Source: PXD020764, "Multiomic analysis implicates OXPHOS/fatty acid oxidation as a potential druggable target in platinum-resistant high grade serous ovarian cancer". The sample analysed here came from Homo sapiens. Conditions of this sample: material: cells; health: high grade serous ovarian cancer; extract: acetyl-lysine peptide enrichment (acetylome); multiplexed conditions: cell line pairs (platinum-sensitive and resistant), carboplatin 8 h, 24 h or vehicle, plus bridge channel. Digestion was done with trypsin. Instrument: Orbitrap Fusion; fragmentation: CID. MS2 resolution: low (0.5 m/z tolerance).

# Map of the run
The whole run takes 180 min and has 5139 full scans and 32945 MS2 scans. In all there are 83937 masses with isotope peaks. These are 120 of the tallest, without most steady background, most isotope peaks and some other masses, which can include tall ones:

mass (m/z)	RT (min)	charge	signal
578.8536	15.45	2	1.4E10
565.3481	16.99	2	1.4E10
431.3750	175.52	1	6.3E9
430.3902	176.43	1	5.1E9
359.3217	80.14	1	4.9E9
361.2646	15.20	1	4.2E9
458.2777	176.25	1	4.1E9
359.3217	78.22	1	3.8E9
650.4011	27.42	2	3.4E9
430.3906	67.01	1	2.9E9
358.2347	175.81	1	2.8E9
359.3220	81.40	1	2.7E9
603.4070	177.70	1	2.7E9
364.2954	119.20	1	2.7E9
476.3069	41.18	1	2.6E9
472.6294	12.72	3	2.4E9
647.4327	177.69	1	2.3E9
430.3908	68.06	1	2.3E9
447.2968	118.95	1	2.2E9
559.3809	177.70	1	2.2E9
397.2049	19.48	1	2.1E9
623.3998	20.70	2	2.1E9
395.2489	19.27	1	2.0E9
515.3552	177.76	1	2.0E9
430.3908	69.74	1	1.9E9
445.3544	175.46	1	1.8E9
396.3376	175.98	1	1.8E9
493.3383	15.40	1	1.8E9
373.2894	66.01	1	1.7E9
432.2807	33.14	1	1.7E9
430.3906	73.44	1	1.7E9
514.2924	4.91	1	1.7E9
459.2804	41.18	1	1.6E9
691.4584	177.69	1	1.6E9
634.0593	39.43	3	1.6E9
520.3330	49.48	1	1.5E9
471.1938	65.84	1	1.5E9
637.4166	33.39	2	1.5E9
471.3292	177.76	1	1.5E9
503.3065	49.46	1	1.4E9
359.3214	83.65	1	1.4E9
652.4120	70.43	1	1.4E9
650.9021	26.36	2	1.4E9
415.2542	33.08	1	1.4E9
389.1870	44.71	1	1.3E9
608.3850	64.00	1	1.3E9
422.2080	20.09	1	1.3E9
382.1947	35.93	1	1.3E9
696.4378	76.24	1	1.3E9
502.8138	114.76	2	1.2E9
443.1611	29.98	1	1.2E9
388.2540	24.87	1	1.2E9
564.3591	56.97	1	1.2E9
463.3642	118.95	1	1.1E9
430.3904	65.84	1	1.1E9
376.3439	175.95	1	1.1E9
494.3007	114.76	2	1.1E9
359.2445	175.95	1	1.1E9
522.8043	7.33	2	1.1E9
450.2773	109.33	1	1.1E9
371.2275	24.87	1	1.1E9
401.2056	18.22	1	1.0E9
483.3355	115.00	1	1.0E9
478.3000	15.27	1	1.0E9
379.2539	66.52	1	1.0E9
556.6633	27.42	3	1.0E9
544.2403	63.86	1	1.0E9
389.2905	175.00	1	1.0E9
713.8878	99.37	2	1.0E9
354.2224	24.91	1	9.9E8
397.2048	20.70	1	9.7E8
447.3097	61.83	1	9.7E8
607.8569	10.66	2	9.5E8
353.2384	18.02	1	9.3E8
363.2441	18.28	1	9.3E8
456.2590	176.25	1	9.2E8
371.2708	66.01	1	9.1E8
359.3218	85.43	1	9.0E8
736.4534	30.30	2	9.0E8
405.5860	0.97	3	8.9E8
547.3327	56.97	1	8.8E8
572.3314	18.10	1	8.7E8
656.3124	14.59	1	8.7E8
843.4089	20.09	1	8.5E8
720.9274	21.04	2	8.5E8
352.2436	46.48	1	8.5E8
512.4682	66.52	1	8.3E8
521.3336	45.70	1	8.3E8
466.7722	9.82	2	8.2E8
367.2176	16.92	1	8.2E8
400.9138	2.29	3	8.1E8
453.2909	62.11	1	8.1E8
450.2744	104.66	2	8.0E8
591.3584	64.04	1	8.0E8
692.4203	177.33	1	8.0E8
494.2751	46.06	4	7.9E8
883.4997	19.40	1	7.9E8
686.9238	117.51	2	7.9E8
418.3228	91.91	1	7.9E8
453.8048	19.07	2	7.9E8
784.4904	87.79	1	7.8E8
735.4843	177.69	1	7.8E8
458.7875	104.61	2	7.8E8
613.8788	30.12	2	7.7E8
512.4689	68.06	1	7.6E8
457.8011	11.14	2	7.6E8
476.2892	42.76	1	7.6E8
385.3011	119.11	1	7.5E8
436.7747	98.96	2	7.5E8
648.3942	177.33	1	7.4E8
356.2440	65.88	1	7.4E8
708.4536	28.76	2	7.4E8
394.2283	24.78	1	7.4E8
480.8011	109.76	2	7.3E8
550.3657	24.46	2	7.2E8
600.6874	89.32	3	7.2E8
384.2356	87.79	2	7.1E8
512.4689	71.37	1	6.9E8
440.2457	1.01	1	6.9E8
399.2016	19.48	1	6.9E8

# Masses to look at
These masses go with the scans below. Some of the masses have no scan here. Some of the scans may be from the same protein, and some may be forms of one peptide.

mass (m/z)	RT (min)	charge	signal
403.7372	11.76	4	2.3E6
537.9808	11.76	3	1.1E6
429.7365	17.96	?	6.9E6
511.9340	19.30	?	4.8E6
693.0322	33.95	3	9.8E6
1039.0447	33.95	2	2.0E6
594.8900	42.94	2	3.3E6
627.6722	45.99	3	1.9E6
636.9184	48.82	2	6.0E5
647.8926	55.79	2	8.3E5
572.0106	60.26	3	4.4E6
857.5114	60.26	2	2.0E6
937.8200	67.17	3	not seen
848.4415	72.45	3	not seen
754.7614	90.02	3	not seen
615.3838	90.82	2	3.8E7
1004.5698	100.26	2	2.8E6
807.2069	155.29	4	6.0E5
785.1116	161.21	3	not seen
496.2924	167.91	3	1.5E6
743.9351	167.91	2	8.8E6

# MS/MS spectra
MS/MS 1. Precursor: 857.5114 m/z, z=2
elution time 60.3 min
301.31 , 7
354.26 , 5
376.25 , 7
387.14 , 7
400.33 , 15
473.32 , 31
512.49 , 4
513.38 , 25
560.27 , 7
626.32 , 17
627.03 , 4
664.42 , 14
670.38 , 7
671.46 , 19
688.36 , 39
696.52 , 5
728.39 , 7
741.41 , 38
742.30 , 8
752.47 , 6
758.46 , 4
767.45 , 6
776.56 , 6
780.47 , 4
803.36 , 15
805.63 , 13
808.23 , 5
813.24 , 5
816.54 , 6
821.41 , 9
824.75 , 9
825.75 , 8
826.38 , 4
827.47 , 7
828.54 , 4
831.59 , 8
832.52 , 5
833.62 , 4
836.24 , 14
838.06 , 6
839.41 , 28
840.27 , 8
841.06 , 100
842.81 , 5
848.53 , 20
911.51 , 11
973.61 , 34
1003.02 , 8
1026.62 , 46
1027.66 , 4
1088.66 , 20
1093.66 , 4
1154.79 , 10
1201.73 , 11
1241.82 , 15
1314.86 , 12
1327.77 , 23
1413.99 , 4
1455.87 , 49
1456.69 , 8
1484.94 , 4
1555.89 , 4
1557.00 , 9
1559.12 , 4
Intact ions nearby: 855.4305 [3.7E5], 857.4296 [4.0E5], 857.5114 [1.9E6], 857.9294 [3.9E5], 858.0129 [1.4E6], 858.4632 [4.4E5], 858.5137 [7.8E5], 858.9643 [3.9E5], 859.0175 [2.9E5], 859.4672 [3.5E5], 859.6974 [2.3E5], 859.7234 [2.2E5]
Fragment assignments:
* 301.31 = b1+
* 376.25 = y1+
* 400.33 = b2+
* 473.32 = y2+
* 513.38 = b3+
* 560.27 = y3+
* 626.32 = b4+
* 670.38 = y4-H2O+
* 671.46 = y4-NH3+
* 688.36 = y4+
* 741.41 = b5+
* 742.30 = b5+ isotope
* 803.36 = y5+
* 848.53 = parent-H2O++
* 911.51 = b6+
* 973.61 = y6+
* 1026.62 = b7+
* 1027.66 = b7+ isotope
* 1088.66 = y7+
* 1154.79 = b8+
* 1201.73 = y8+
* 1241.82 = b9+
* 1314.86 = y9+
* 1413.99 = y10+
Top candidate: [TMT6plex]-AVLIDK[Acetyl]DQSPK[TMT6plex]
Estimated confidence: 99%
Protein: 3-hydroxyisobutyryl-CoA hydrolase, mitochondrial (HIBCH, Q6NVY1)

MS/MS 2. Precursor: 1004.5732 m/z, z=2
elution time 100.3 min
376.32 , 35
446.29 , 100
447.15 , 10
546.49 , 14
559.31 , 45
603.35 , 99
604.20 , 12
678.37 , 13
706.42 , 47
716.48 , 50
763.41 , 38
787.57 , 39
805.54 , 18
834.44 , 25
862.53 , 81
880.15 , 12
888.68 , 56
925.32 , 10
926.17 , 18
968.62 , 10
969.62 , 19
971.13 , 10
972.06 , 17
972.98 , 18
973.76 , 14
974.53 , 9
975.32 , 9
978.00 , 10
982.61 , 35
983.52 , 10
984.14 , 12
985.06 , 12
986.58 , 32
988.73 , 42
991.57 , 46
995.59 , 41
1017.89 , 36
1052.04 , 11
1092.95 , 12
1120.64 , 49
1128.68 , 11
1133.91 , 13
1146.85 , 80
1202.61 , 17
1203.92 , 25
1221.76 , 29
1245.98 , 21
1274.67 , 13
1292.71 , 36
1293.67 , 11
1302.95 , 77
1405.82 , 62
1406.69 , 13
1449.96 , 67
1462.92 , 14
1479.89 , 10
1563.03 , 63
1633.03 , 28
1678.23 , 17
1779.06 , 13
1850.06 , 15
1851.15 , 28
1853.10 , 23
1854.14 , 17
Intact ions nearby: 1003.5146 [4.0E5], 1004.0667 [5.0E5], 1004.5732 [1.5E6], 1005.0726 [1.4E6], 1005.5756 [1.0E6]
Fragment assignments:
* 376.32 = y1+
* 446.29 = b2+
* 447.15 = b2+ isotope
* 546.49 = y2+
* 559.31 = b3+
* 603.35 = y3+
* 604.20 = y3+ isotope
* 678.37 = a4+
* 706.42 = b4+
* 716.48 = y4+
* 763.41 = b5+
* 787.57 = y5+
* 834.44 = a6+
* 862.53 = b6+
* 888.68 = y6+
* 991.57 = b7+
* 995.59 = parent-H2O++
* 1017.89 = y7+
* 1120.64 = b8+
* 1128.68 = y8-H2O+
* 1146.85 = y8+
* 1221.76 = b9+
* 1245.98 = y9+
* 1274.67 = b10-H2O+
* 1292.71 = b10+
* 1293.67 = b10+ isotope
* 1302.95 = y10+
* 1405.82 = b11+
* 1406.69 = b11+ isotope
* 1449.96 = y11+
* 1462.92 = b12+
* 1563.03 = y12+
* 1633.03 = b13+
Top candidate: [TMT6plex]-TDIFGVEETAIGK[Acetyl]K[TMT6plex]
Estimated confidence: 99%
Protein: Splicing factor 3A subunit 1 (SF3A1, Q15459)

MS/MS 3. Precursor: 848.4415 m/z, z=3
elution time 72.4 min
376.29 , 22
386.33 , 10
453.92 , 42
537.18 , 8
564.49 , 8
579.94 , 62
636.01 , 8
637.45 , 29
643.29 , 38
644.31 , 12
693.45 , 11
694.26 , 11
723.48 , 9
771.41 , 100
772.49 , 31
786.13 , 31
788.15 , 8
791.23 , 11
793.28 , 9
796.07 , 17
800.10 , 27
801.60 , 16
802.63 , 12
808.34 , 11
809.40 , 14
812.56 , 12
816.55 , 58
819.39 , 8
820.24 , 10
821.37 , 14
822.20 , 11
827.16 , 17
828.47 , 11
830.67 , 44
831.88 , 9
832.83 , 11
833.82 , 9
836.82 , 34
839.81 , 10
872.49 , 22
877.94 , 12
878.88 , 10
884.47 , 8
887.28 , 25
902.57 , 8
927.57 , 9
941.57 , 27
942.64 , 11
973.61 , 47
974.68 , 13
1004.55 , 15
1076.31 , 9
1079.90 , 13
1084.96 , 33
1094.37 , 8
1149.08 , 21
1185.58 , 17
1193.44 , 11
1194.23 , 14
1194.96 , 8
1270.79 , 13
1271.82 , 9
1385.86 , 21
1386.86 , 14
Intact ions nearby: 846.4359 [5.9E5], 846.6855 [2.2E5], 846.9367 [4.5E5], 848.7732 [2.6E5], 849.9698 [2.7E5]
Fragment assignments:
* 386.33 = y7++
* 564.49 = y10++
* 643.29 = b4+
* 644.31 = b4+ isotope
* 771.41 = y7+
* 772.49 = y7+ isotope
* 786.13 = y15++
* 821.37 = b14-H2O++
* 830.67 = b14++
* 836.82 = y16++
* 872.49 = b6+
* 877.94 = b15-H2O++
* 884.47 = y8+
* 887.28 = b15++
* 941.57 = y9+
* 942.64 = y9+ isotope
* 973.61 = b7+
* 974.68 = b7+ isotope
* 1185.58 = b21++
Top candidate: [TMT6plex]-NVTVTQTPSSGDWGLPNSK[Acetyl]AGR
Estimated confidence: 90%
Protein: Nuclear receptor coactivator 3 (NCOA3, Q9Y6Q9)

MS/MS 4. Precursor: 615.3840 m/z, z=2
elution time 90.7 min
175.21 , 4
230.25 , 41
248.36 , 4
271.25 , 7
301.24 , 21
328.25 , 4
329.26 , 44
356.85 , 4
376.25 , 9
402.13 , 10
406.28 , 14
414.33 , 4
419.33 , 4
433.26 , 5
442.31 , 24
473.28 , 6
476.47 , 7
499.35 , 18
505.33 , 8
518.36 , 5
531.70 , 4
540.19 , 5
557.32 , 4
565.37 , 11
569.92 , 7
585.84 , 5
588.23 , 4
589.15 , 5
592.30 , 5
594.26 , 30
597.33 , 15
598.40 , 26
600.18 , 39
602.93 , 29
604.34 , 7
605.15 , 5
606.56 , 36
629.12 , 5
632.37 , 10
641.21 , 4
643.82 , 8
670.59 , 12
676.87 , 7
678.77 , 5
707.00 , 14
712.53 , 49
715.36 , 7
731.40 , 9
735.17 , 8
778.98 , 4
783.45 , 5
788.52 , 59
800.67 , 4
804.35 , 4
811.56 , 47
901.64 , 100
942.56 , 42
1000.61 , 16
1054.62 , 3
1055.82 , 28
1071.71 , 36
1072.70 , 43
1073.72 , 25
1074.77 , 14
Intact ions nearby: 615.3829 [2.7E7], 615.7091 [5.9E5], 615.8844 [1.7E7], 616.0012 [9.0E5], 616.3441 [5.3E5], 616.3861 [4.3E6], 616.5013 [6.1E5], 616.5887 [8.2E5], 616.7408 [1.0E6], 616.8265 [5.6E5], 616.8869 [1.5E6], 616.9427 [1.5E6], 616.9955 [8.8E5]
Fragment assignments:
* 175.21 = y1+
* 271.25 = y2-NH3+
* 301.24 = a1+
* 329.26 = b1+
* 414.33 = a2+
* 419.33 = y3+
* 442.31 = b2+
* 499.35 = b3+
* 518.36 = y4+
* 598.40 = b4+
* 606.56 = parent-H2O++
* 632.37 = y5+
* 712.53 = b5+
* 731.40 = y6+
* 788.52 = y7+
* 811.56 = b6+
* 901.64 = y8+
* 942.56 = b7+
* 1055.82 = b8+
Top candidate: [TMT6plex]-VLGVNVMLR
Estimated confidence: 99%
Protein: Cellular retinoic acid-binding protein 2 (CRABP2, P29373)

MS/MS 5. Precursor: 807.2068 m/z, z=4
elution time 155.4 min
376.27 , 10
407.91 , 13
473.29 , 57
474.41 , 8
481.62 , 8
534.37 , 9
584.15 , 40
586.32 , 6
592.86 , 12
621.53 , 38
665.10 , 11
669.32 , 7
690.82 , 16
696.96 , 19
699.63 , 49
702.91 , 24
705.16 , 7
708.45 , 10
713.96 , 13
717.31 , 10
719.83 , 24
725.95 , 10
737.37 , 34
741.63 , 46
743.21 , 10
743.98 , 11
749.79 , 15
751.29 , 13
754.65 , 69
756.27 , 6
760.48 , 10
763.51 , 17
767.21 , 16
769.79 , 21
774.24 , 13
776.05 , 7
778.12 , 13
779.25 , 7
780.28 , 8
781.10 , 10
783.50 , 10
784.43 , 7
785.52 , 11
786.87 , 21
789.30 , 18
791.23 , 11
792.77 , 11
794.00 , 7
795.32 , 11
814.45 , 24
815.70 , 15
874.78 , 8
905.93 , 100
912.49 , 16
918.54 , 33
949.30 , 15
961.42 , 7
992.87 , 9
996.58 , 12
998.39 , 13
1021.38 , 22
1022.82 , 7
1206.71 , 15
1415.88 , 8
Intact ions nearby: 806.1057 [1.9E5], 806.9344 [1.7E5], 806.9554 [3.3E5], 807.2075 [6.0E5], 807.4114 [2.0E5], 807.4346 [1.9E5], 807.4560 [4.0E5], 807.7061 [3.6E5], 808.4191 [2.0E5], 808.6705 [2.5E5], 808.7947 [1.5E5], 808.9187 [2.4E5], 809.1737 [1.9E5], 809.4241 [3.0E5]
Fragment assignments:
* 376.27 = y1+
* 407.91 = y5++
* 473.29 = y2+
* 474.41 = y2+ isotope
* 586.32 = y3+
* 621.53 = b11++
* 699.63 = b13-H2O++ or y4-H2O+
* 708.45 = b13++
* 717.31 = y4+
* 743.21 = y19+++
* 814.45 = y5+
* 905.93 = y14++
* 949.30 = y15++
* 961.42 = y6+
* 992.87 = y16++
* 998.39 = b8+
* 1021.38 = y17++
* 1415.88 = b13+
Top candidate: [TMT6plex]-AVSLDSPVSVGSSPPVK[Acetyl]NISAFPMLPK[TMT6plex] picked at isotope +1
Estimated confidence: 95%
Protein: Nuclear receptor coactivator 3 (NCOA3, Q9Y6Q9)

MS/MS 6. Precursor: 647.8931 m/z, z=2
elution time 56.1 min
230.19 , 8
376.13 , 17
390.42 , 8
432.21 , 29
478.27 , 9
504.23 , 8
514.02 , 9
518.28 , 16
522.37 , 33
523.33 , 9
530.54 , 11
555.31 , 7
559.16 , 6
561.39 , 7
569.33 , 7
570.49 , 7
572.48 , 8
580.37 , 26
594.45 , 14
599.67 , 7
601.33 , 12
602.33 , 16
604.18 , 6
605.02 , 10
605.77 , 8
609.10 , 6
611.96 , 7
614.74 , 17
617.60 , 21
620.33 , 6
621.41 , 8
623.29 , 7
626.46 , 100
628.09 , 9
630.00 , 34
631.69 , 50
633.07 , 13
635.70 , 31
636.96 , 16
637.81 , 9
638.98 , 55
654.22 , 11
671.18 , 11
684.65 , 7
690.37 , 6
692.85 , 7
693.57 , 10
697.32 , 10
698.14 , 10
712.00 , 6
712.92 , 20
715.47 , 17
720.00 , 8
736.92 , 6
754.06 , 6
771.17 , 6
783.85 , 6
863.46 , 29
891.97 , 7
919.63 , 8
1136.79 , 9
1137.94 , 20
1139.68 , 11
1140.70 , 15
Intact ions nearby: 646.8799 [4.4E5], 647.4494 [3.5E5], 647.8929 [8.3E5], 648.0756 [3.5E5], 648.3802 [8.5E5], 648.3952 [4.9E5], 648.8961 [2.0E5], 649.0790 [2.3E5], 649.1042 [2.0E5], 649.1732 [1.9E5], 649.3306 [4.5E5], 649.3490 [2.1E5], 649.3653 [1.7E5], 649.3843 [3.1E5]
Fragment assignments:
* 376.13 = y1+
* 432.21 = b2+
* 523.33 = y2+
* 580.37 = y3+
* 602.33 = b3+
* 638.98 = parent-H2O++
* 693.57 = y4+
* 697.32 = b4-H2O+
* 715.47 = b4+
* 863.46 = y5+
* 919.63 = b6+
Top candidate: [TMT6plex]-SDK[Acetyl]LGFK[TMT6plex]
Estimated confidence: 98%
Protein: Nipped-B-like protein (NIPBL, Q6KC79)

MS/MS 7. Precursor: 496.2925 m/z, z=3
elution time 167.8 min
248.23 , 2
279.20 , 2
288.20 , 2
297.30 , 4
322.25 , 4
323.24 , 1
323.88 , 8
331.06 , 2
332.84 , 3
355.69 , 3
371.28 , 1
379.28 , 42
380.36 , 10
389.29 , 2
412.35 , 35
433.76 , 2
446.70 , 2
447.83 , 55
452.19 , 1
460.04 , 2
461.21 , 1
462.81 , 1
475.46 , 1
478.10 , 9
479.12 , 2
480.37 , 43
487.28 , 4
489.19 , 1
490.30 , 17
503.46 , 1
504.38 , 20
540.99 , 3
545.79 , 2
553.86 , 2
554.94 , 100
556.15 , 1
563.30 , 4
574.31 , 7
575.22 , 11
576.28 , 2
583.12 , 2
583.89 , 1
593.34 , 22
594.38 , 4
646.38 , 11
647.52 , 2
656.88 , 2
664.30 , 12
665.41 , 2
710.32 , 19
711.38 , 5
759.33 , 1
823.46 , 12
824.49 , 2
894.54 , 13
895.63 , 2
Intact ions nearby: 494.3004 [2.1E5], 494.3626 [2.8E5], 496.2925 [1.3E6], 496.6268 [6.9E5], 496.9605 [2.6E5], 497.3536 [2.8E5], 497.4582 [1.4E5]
Fragment assignments:
* 297.30 = y5++
* 322.25 = y2+
* 332.84 = y6++
* 379.28 = y3+
* 380.36 = y3+ isotope
* 389.29 = y7++
* 412.35 = b5++
* 447.83 = b6++
* 480.37 = y4+
* 490.30 = parent-H2O+++
* 504.38 = b7++
* 554.94 = b8++
* 563.30 = b3+
* 574.31 = b9-H2O++
* 593.34 = y5+
* 594.38 = y5+ isotope
* 646.38 = y6-H2O+
* 647.52 = y6-H2O+ isotope
* 664.30 = y6+
* 665.41 = y6+ isotope
* 710.32 = b4+
* 711.38 = b4+ isotope
* 823.46 = b5+
* 824.49 = b5+ isotope
* 894.54 = b6+
* 895.63 = b6+ isotope
Top candidate: [TMT6plex]-LGYFLALTGFR
Estimated confidence: 99%
Protein: 3-hydroxyisobutyryl-CoA hydrolase, mitochondrial (HIBCH, Q6NVY1)

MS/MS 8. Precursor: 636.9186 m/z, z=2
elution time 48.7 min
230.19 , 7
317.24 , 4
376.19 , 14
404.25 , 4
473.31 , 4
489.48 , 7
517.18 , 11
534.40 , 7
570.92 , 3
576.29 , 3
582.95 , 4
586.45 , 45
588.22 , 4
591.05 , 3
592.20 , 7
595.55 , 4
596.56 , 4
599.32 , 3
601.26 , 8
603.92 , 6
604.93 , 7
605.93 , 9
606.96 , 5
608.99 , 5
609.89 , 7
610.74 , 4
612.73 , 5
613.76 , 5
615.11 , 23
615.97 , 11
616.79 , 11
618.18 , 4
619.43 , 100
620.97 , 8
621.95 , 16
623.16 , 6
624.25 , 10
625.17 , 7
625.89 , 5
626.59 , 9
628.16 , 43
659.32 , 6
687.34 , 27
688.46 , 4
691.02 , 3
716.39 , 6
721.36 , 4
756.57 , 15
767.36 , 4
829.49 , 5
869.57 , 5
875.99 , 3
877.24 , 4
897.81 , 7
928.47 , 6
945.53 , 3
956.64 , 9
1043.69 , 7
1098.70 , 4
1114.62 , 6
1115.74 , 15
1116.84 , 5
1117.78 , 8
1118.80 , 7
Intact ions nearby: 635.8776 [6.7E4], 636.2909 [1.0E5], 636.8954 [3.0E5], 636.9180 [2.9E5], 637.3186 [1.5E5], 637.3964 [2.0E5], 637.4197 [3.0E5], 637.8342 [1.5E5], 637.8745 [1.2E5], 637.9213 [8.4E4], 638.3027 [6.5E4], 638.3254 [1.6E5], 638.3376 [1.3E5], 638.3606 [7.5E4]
Fragment assignments:
* 317.24 = b1+
* 376.19 = y1+ or a2+
* 404.25 = b2+
* 517.18 = b3+
* 586.45 = y3+
* 628.16 = parent-H2O++
* 687.34 = b4+
* 688.46 = b4+ isotope
* 756.57 = y4+
* 956.64 = y6+
Top candidate: [TMT6plex]-SSLK[Acetyl]PIK[TMT6plex]
Estimated confidence: 99%
Protein: Nipped-B-like protein (NIPBL, Q6KC79)

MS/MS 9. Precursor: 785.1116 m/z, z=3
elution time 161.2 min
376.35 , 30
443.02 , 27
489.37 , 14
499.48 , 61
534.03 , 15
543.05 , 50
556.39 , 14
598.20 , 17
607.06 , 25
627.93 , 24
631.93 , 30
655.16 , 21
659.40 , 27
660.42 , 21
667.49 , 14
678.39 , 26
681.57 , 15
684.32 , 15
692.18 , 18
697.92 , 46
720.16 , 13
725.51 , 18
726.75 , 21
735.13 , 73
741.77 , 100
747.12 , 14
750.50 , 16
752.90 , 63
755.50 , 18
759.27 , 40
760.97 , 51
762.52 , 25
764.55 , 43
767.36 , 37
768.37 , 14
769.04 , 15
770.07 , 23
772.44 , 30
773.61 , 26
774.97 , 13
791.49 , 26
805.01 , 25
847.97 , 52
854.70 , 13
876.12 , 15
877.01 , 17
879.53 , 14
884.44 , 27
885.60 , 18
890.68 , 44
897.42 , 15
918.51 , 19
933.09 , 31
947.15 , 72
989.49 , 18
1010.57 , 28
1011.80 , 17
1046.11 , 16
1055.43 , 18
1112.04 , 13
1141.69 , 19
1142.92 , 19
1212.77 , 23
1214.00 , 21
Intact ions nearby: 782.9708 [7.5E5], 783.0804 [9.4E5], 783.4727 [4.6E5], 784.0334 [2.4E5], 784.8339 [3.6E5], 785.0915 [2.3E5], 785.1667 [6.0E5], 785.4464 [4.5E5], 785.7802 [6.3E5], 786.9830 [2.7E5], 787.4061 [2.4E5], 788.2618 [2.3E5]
Fragment assignments:
* 443.02 = b6++
* 499.48 = b7++
* 543.05 = b8++
* 556.39 = b3+
* 607.06 = b9++
* 667.49 = b4-NH3+
* 684.32 = b4+ or y7-H2O+
* 755.50 = b5+
* 759.27 = y8+
* 762.52 = b12++
* 884.44 = b6+
* 885.60 = b6+ isotope
* 890.68 = b16++
* 947.15 = b17++
* 1055.43 = b19++
* 1141.69 = y12+
* 1212.77 = b9+
Top candidate: [TMT6plex]-GK[Acetyl]VQAELSQPLTAGGAISELL
Estimated confidence: 99%
Protein: Retinoblastoma-binding protein 5 (RBBP5, Q15291)

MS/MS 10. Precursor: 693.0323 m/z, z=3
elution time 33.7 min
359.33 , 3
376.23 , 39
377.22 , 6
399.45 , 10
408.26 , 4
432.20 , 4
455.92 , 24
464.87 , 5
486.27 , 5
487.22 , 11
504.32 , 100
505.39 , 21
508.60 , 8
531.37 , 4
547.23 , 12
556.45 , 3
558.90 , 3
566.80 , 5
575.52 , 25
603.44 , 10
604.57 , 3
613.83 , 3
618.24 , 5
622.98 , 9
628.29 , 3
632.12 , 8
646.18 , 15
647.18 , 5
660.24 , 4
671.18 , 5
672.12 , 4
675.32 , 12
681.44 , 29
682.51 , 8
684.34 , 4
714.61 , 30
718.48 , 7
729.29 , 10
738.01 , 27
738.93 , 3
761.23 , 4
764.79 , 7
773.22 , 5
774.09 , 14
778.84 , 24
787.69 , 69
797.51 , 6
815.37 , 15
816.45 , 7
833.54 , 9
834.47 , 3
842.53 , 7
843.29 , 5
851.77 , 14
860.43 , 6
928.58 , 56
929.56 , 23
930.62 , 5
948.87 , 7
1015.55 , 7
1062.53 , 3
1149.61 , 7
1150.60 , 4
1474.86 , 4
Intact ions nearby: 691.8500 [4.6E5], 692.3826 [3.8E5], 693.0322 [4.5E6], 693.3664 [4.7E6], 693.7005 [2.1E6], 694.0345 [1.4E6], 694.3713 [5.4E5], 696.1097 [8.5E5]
Fragment assignments:
* 376.23 = y1+
* 377.22 = y1+ isotope
* 399.45 = b5-H2O++
* 455.92 = b6-H2O++
* 464.87 = b6++
* 486.27 = y2-H2O+
* 487.22 = b2+
* 504.32 = y2+
* 505.39 = y2+ isotope
* 575.52 = y8++
* 603.44 = y3+
* 604.57 = y3+ isotope
* 622.98 = b9++ or y9-H2O++
* 632.12 = y9++
* 714.61 = b4+
* 718.48 = y4+
* 729.29 = b11-H2O++ or b11-NH3++
* 738.01 = b11++
* 778.84 = b12-NH3++ or b12-H2O++
* 787.69 = b12++
* 797.51 = b5-H2O+
* 815.37 = b5+
* 833.54 = y5+
* 834.47 = y5+ isotope
* 851.77 = b13++
* 928.58 = b6+
* 929.56 = b6+ isotope
* 1015.55 = b7+
* 1062.53 = y7+
* 1149.61 = y8+
* 1150.60 = y8+ isotope
* 1474.86 = b11+
Top candidate: [TMT6plex]-EQGK[Acetyl]TISNDDDVQK[TMT6plex]
Estimated confidence: 99%
Protein: Nuclear receptor coactivator 3 (NCOA3, Q9Y6Q9)

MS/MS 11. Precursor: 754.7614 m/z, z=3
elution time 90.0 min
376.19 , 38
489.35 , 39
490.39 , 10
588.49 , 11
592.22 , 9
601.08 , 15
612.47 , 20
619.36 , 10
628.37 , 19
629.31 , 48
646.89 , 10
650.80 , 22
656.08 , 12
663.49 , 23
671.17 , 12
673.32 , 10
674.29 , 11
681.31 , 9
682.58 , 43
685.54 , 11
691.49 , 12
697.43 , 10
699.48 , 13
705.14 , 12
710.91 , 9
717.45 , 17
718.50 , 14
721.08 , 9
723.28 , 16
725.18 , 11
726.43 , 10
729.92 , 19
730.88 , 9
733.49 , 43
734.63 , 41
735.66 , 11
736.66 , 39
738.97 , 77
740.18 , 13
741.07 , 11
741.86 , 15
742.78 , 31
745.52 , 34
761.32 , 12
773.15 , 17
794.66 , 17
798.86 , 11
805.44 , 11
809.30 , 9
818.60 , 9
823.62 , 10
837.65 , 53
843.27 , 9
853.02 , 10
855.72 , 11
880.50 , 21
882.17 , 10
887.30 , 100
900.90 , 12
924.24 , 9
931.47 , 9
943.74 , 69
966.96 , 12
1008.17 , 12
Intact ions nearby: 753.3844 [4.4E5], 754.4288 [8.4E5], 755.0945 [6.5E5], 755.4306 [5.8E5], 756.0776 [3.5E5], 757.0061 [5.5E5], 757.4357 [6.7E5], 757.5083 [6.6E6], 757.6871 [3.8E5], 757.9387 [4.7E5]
Fragment assignments:
* 376.19 = y1+
* 489.35 = y2+
* 490.39 = y2+ isotope
* 588.49 = y3+
* 612.47 = b8++
* 656.08 = b9++
* 691.49 = b10++
* 699.48 = y4-H2O+
* 717.45 = y4+
* 773.15 = b11++
* 837.65 = b12++
* 880.50 = y5+
* 887.30 = b13++
* 943.74 = b14++
Top candidate: [TMT6plex]-EVHK[Acetyl]MVVESAYEVIK[TMT6plex] picked at isotope +1
Estimated confidence: 99%
Protein: L-lactate dehydrogenase B chain (LDHB, P07195)

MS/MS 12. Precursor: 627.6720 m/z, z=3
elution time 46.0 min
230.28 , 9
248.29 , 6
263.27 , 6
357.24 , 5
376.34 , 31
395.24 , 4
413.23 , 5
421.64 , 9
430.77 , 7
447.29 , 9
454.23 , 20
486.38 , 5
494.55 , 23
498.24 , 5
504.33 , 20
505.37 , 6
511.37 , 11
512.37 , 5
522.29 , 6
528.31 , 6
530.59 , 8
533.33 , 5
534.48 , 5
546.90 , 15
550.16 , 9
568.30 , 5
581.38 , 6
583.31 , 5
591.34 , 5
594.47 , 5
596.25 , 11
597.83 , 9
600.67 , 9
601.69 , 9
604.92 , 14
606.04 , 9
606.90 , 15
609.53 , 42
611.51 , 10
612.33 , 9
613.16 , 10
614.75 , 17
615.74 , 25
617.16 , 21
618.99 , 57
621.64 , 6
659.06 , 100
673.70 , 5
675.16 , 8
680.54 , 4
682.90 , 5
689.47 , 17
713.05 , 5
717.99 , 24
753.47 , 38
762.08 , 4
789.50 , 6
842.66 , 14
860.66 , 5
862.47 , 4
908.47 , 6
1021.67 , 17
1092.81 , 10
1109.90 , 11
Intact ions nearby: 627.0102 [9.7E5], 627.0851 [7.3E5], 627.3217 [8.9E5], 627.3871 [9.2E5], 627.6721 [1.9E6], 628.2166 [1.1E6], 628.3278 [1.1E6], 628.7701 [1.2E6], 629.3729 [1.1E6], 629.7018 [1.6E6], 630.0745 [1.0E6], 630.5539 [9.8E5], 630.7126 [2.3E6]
Fragment assignments:
* 376.34 = y1+
* 430.77 = y6++
* 447.29 = y2+
* 454.23 = y11+++
* 486.38 = y3-H2O+
* 504.33 = y3+ or b2-H2O+
* 511.37 = b7++
* 522.29 = b2+
* 546.90 = b8++
* 606.90 = y10-H2O++
* 615.74 = y10++
* 689.47 = b10++
* 717.99 = b11++
* 753.47 = b12++
* 762.08 = y12++
* 789.50 = y5+
* 860.66 = y6+
* 908.47 = b6+
* 1021.67 = b7+
Top candidate: [TMT6plex]-EYEAEGIAK[Acetyl]DGAK[TMT6plex]
Estimated confidence: 99%
Protein: Methylcrotonoyl-CoA carboxylase beta chain, mitochondrial (MCCC2, Q9HCC0)

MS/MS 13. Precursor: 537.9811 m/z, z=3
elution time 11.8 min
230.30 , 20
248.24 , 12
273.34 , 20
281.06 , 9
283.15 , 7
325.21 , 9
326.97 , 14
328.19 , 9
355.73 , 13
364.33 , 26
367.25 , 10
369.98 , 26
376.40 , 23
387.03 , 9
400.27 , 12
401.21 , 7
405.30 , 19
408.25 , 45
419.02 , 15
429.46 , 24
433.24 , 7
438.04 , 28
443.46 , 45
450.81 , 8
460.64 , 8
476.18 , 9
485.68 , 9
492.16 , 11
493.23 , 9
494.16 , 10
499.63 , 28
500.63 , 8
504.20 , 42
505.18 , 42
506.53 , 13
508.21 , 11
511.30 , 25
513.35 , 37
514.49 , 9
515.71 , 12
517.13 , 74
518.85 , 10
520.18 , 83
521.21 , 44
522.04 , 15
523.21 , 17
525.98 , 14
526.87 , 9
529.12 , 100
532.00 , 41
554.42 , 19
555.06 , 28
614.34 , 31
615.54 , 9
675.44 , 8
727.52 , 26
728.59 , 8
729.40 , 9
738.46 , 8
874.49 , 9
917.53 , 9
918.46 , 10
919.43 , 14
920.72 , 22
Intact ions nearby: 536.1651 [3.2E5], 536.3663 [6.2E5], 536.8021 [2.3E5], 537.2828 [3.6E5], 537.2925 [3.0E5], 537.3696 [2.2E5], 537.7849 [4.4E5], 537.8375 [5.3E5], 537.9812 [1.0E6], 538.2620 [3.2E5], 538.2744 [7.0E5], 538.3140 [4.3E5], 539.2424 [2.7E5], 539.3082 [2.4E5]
Fragment assignments:
* 364.33 = y4++
* 367.25 = b1+
* 369.98 = b4++
* 376.40 = y1+
* 438.04 = y5++
* 443.46 = b5++
* 504.20 = b2+
* 506.53 = y6++
* 513.35 = y2+
* 514.49 = y2+ isotope
* 532.00 = parent-H2O+++
* 555.06 = y7++
* 614.34 = y3+
* 727.52 = y4+
* 728.59 = y4+ isotope
* 738.46 = b4+
* 874.49 = y5+
Top candidate: [TMT6plex]-HHPHFLTHK[TMT6plex]
Estimated confidence: 99%
Protein: Unconventional myosin-Ic (MYO1C, O00159)

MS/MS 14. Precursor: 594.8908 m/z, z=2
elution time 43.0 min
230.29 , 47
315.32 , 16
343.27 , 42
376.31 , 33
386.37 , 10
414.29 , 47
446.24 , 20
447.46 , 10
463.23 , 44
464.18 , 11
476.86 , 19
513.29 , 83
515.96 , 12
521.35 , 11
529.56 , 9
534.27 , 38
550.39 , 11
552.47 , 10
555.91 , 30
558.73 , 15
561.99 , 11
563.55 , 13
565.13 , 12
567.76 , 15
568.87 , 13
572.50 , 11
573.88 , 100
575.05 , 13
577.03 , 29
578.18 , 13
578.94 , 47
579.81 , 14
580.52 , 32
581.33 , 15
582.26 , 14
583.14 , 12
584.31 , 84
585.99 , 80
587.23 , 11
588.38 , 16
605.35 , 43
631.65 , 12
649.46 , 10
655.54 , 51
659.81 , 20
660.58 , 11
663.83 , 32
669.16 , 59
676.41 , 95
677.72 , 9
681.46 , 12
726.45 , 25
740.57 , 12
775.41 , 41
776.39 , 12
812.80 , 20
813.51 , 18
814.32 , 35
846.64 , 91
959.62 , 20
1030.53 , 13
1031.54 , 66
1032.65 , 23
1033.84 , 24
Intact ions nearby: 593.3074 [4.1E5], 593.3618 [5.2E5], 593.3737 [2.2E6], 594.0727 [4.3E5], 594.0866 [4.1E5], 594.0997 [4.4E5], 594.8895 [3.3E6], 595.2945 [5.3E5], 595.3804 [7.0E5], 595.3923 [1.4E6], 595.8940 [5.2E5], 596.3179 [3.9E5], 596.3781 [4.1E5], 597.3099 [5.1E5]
Fragment assignments:
* 315.32 = a1+
* 343.27 = b1+
* 376.31 = y1+
* 386.37 = a2+
* 414.29 = b2+
* 446.24 = y2-NH3+
* 463.23 = y2+
* 464.18 = y2+ isotope
* 513.29 = b3+
* 534.27 = y3+
* 584.31 = b4+
* 585.99 = parent-H2O++
* 588.38 = y4-NH3+
* 605.35 = y4+
* 655.54 = b5+
* 676.41 = y5+
* 726.45 = b6+
* 775.41 = y6+
* 776.39 = y6+ isotope
* 813.51 = b7+
* 846.64 = y7+
Top candidate: [TMT6plex]-IAVAAASK[TMT6plex]
Estimated confidence: 99%
Protein: Cellular retinoic acid-binding protein 2 (CRABP2, P29373)

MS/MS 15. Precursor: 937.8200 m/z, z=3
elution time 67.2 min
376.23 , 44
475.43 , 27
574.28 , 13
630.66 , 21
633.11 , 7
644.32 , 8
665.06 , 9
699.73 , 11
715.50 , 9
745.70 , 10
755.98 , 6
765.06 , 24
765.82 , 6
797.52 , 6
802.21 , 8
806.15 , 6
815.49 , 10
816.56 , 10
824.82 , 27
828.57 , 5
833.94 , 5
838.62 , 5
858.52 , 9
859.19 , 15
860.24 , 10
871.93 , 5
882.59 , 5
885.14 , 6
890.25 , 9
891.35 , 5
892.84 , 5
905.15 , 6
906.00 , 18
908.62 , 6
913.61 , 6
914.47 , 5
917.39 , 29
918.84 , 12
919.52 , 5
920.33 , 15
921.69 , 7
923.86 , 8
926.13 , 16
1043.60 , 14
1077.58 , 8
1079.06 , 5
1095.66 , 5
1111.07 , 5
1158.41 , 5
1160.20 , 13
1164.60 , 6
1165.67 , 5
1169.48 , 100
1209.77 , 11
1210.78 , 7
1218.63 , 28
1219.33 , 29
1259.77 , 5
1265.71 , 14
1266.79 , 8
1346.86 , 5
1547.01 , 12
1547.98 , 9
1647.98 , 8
Fragment assignments:
* 376.23 = y1+
* 475.43 = y2+
* 574.28 = y3+
* 630.66 = b10++
* 644.32 = b4+
* 665.06 = b11-H2O++
* 699.73 = y18+++
* 715.50 = b5+
* 745.70 = y5+
* 765.06 = b13-H2O++
* 815.49 = b14-H2O++
* 824.82 = b14++
* 859.19 = b15-H2O++
* 885.14 = y15++
* 917.39 = y7+
* 1043.60 = b8+
* 1077.58 = y8+
* 1160.20 = b21-H2O++
* 1164.60 = y9+
* 1165.67 = y9+ isotope
* 1169.48 = b21++
* 1209.77 = b22-H2O++
* 1218.63 = b22++
* 1259.77 = b10+
* 1265.71 = y10+
* 1266.79 = y10+ isotope
* 1346.86 = b11+
* 1547.01 = b13+
* 1547.98 = b13+ isotope
* 1647.98 = b14+
Top candidate: [TMT6plex]-ITAEATGK[Acetyl]DTSSITSC[Carbamidomethyl]GDGNVVK[TMT6plex]
Estimated confidence: 99%
Protein: Nuclear receptor coactivator 3 (NCOA3, Q9Y6Q9)

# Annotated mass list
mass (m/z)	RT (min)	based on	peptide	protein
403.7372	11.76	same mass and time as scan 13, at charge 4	[TMT6plex]-HHPHFLTHK[TMT6plex]	MYO1C
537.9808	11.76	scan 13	[TMT6plex]-HHPHFLTHK[TMT6plex]	MYO1C
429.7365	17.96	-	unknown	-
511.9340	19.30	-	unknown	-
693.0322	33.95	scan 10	[TMT6plex]-EQGK[Acetyl]TISNDDDVQK[TMT6plex]	NCOA3
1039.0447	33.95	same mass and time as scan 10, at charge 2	[TMT6plex]-EQGK[Acetyl]TISNDDDVQK[TMT6plex]	NCOA3
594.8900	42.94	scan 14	[TMT6plex]-IAVAAASK[TMT6plex]	CRABP2
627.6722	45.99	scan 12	[TMT6plex]-EYEAEGIAK[Acetyl]DGAK[TMT6plex]	MCCC2
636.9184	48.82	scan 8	[TMT6plex]-SSLK[Acetyl]PIK[TMT6plex]	NIPBL
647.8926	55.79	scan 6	[TMT6plex]-SDK[Acetyl]LGFK[TMT6plex]	NIPBL
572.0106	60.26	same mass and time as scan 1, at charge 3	[TMT6plex]-AVLIDK[Acetyl]DQSPK[TMT6plex]	HIBCH
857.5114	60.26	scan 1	[TMT6plex]-AVLIDK[Acetyl]DQSPK[TMT6plex]	HIBCH
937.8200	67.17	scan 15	[TMT6plex]-ITAEATGK[Acetyl]DTSSITSC[Carbamidomethyl]GDGNVVK[TMT6plex]	NCOA3
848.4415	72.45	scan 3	[TMT6plex]-NVTVTQTPSSGDWGLPNSK[Acetyl]AGR	NCOA3
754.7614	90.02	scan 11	[TMT6plex]-EVHK[Acetyl]MVVESAYEVIK[TMT6plex] picked at isotope +1	LDHB
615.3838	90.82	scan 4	[TMT6plex]-VLGVNVMLR	CRABP2
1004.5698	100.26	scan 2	[TMT6plex]-TDIFGVEETAIGK[Acetyl]K[TMT6plex]	SF3A1
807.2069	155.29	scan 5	[TMT6plex]-AVSLDSPVSVGSSPPVK[Acetyl]NISAFPMLPK[TMT6plex] picked at isotope +1	NCOA3
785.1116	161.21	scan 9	[TMT6plex]-GK[Acetyl]VQAELSQPLTAGGAISELL	RBBP5
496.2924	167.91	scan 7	[TMT6plex]-LGYFLALTGFR	HIBCH
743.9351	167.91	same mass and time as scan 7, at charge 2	[TMT6plex]-LGYFLALTGFR	HIBCH

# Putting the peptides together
- Scans 1 and 7: 2 peptides of 3-hydroxyisobutyryl-CoA hydrolase, mitochondrial (HIBCH, Q6NVY1). These scans cover residues 191-201 and 348-358 of its 386 residues.
- Scans 3, 5, 10 and 15: 4 peptides of Nuclear receptor coactivator 3 (NCOA3, Q9Y6Q9). These scans cover residues 84-97, 701-723, 855-881 and 908-929 of its 1424 residues.
- Scans 4 and 14: 2 peptides of Cellular retinoic acid-binding protein 2 (CRABP2, P29373). These scans cover residues 22-30 and 32-39 of its 138 residues.
- Scans 6 and 8: 2 peptides of Nipped-B-like protein (NIPBL, Q6KC79). These scans cover residues 905-911 and 1026-1032 of its 2804 residues.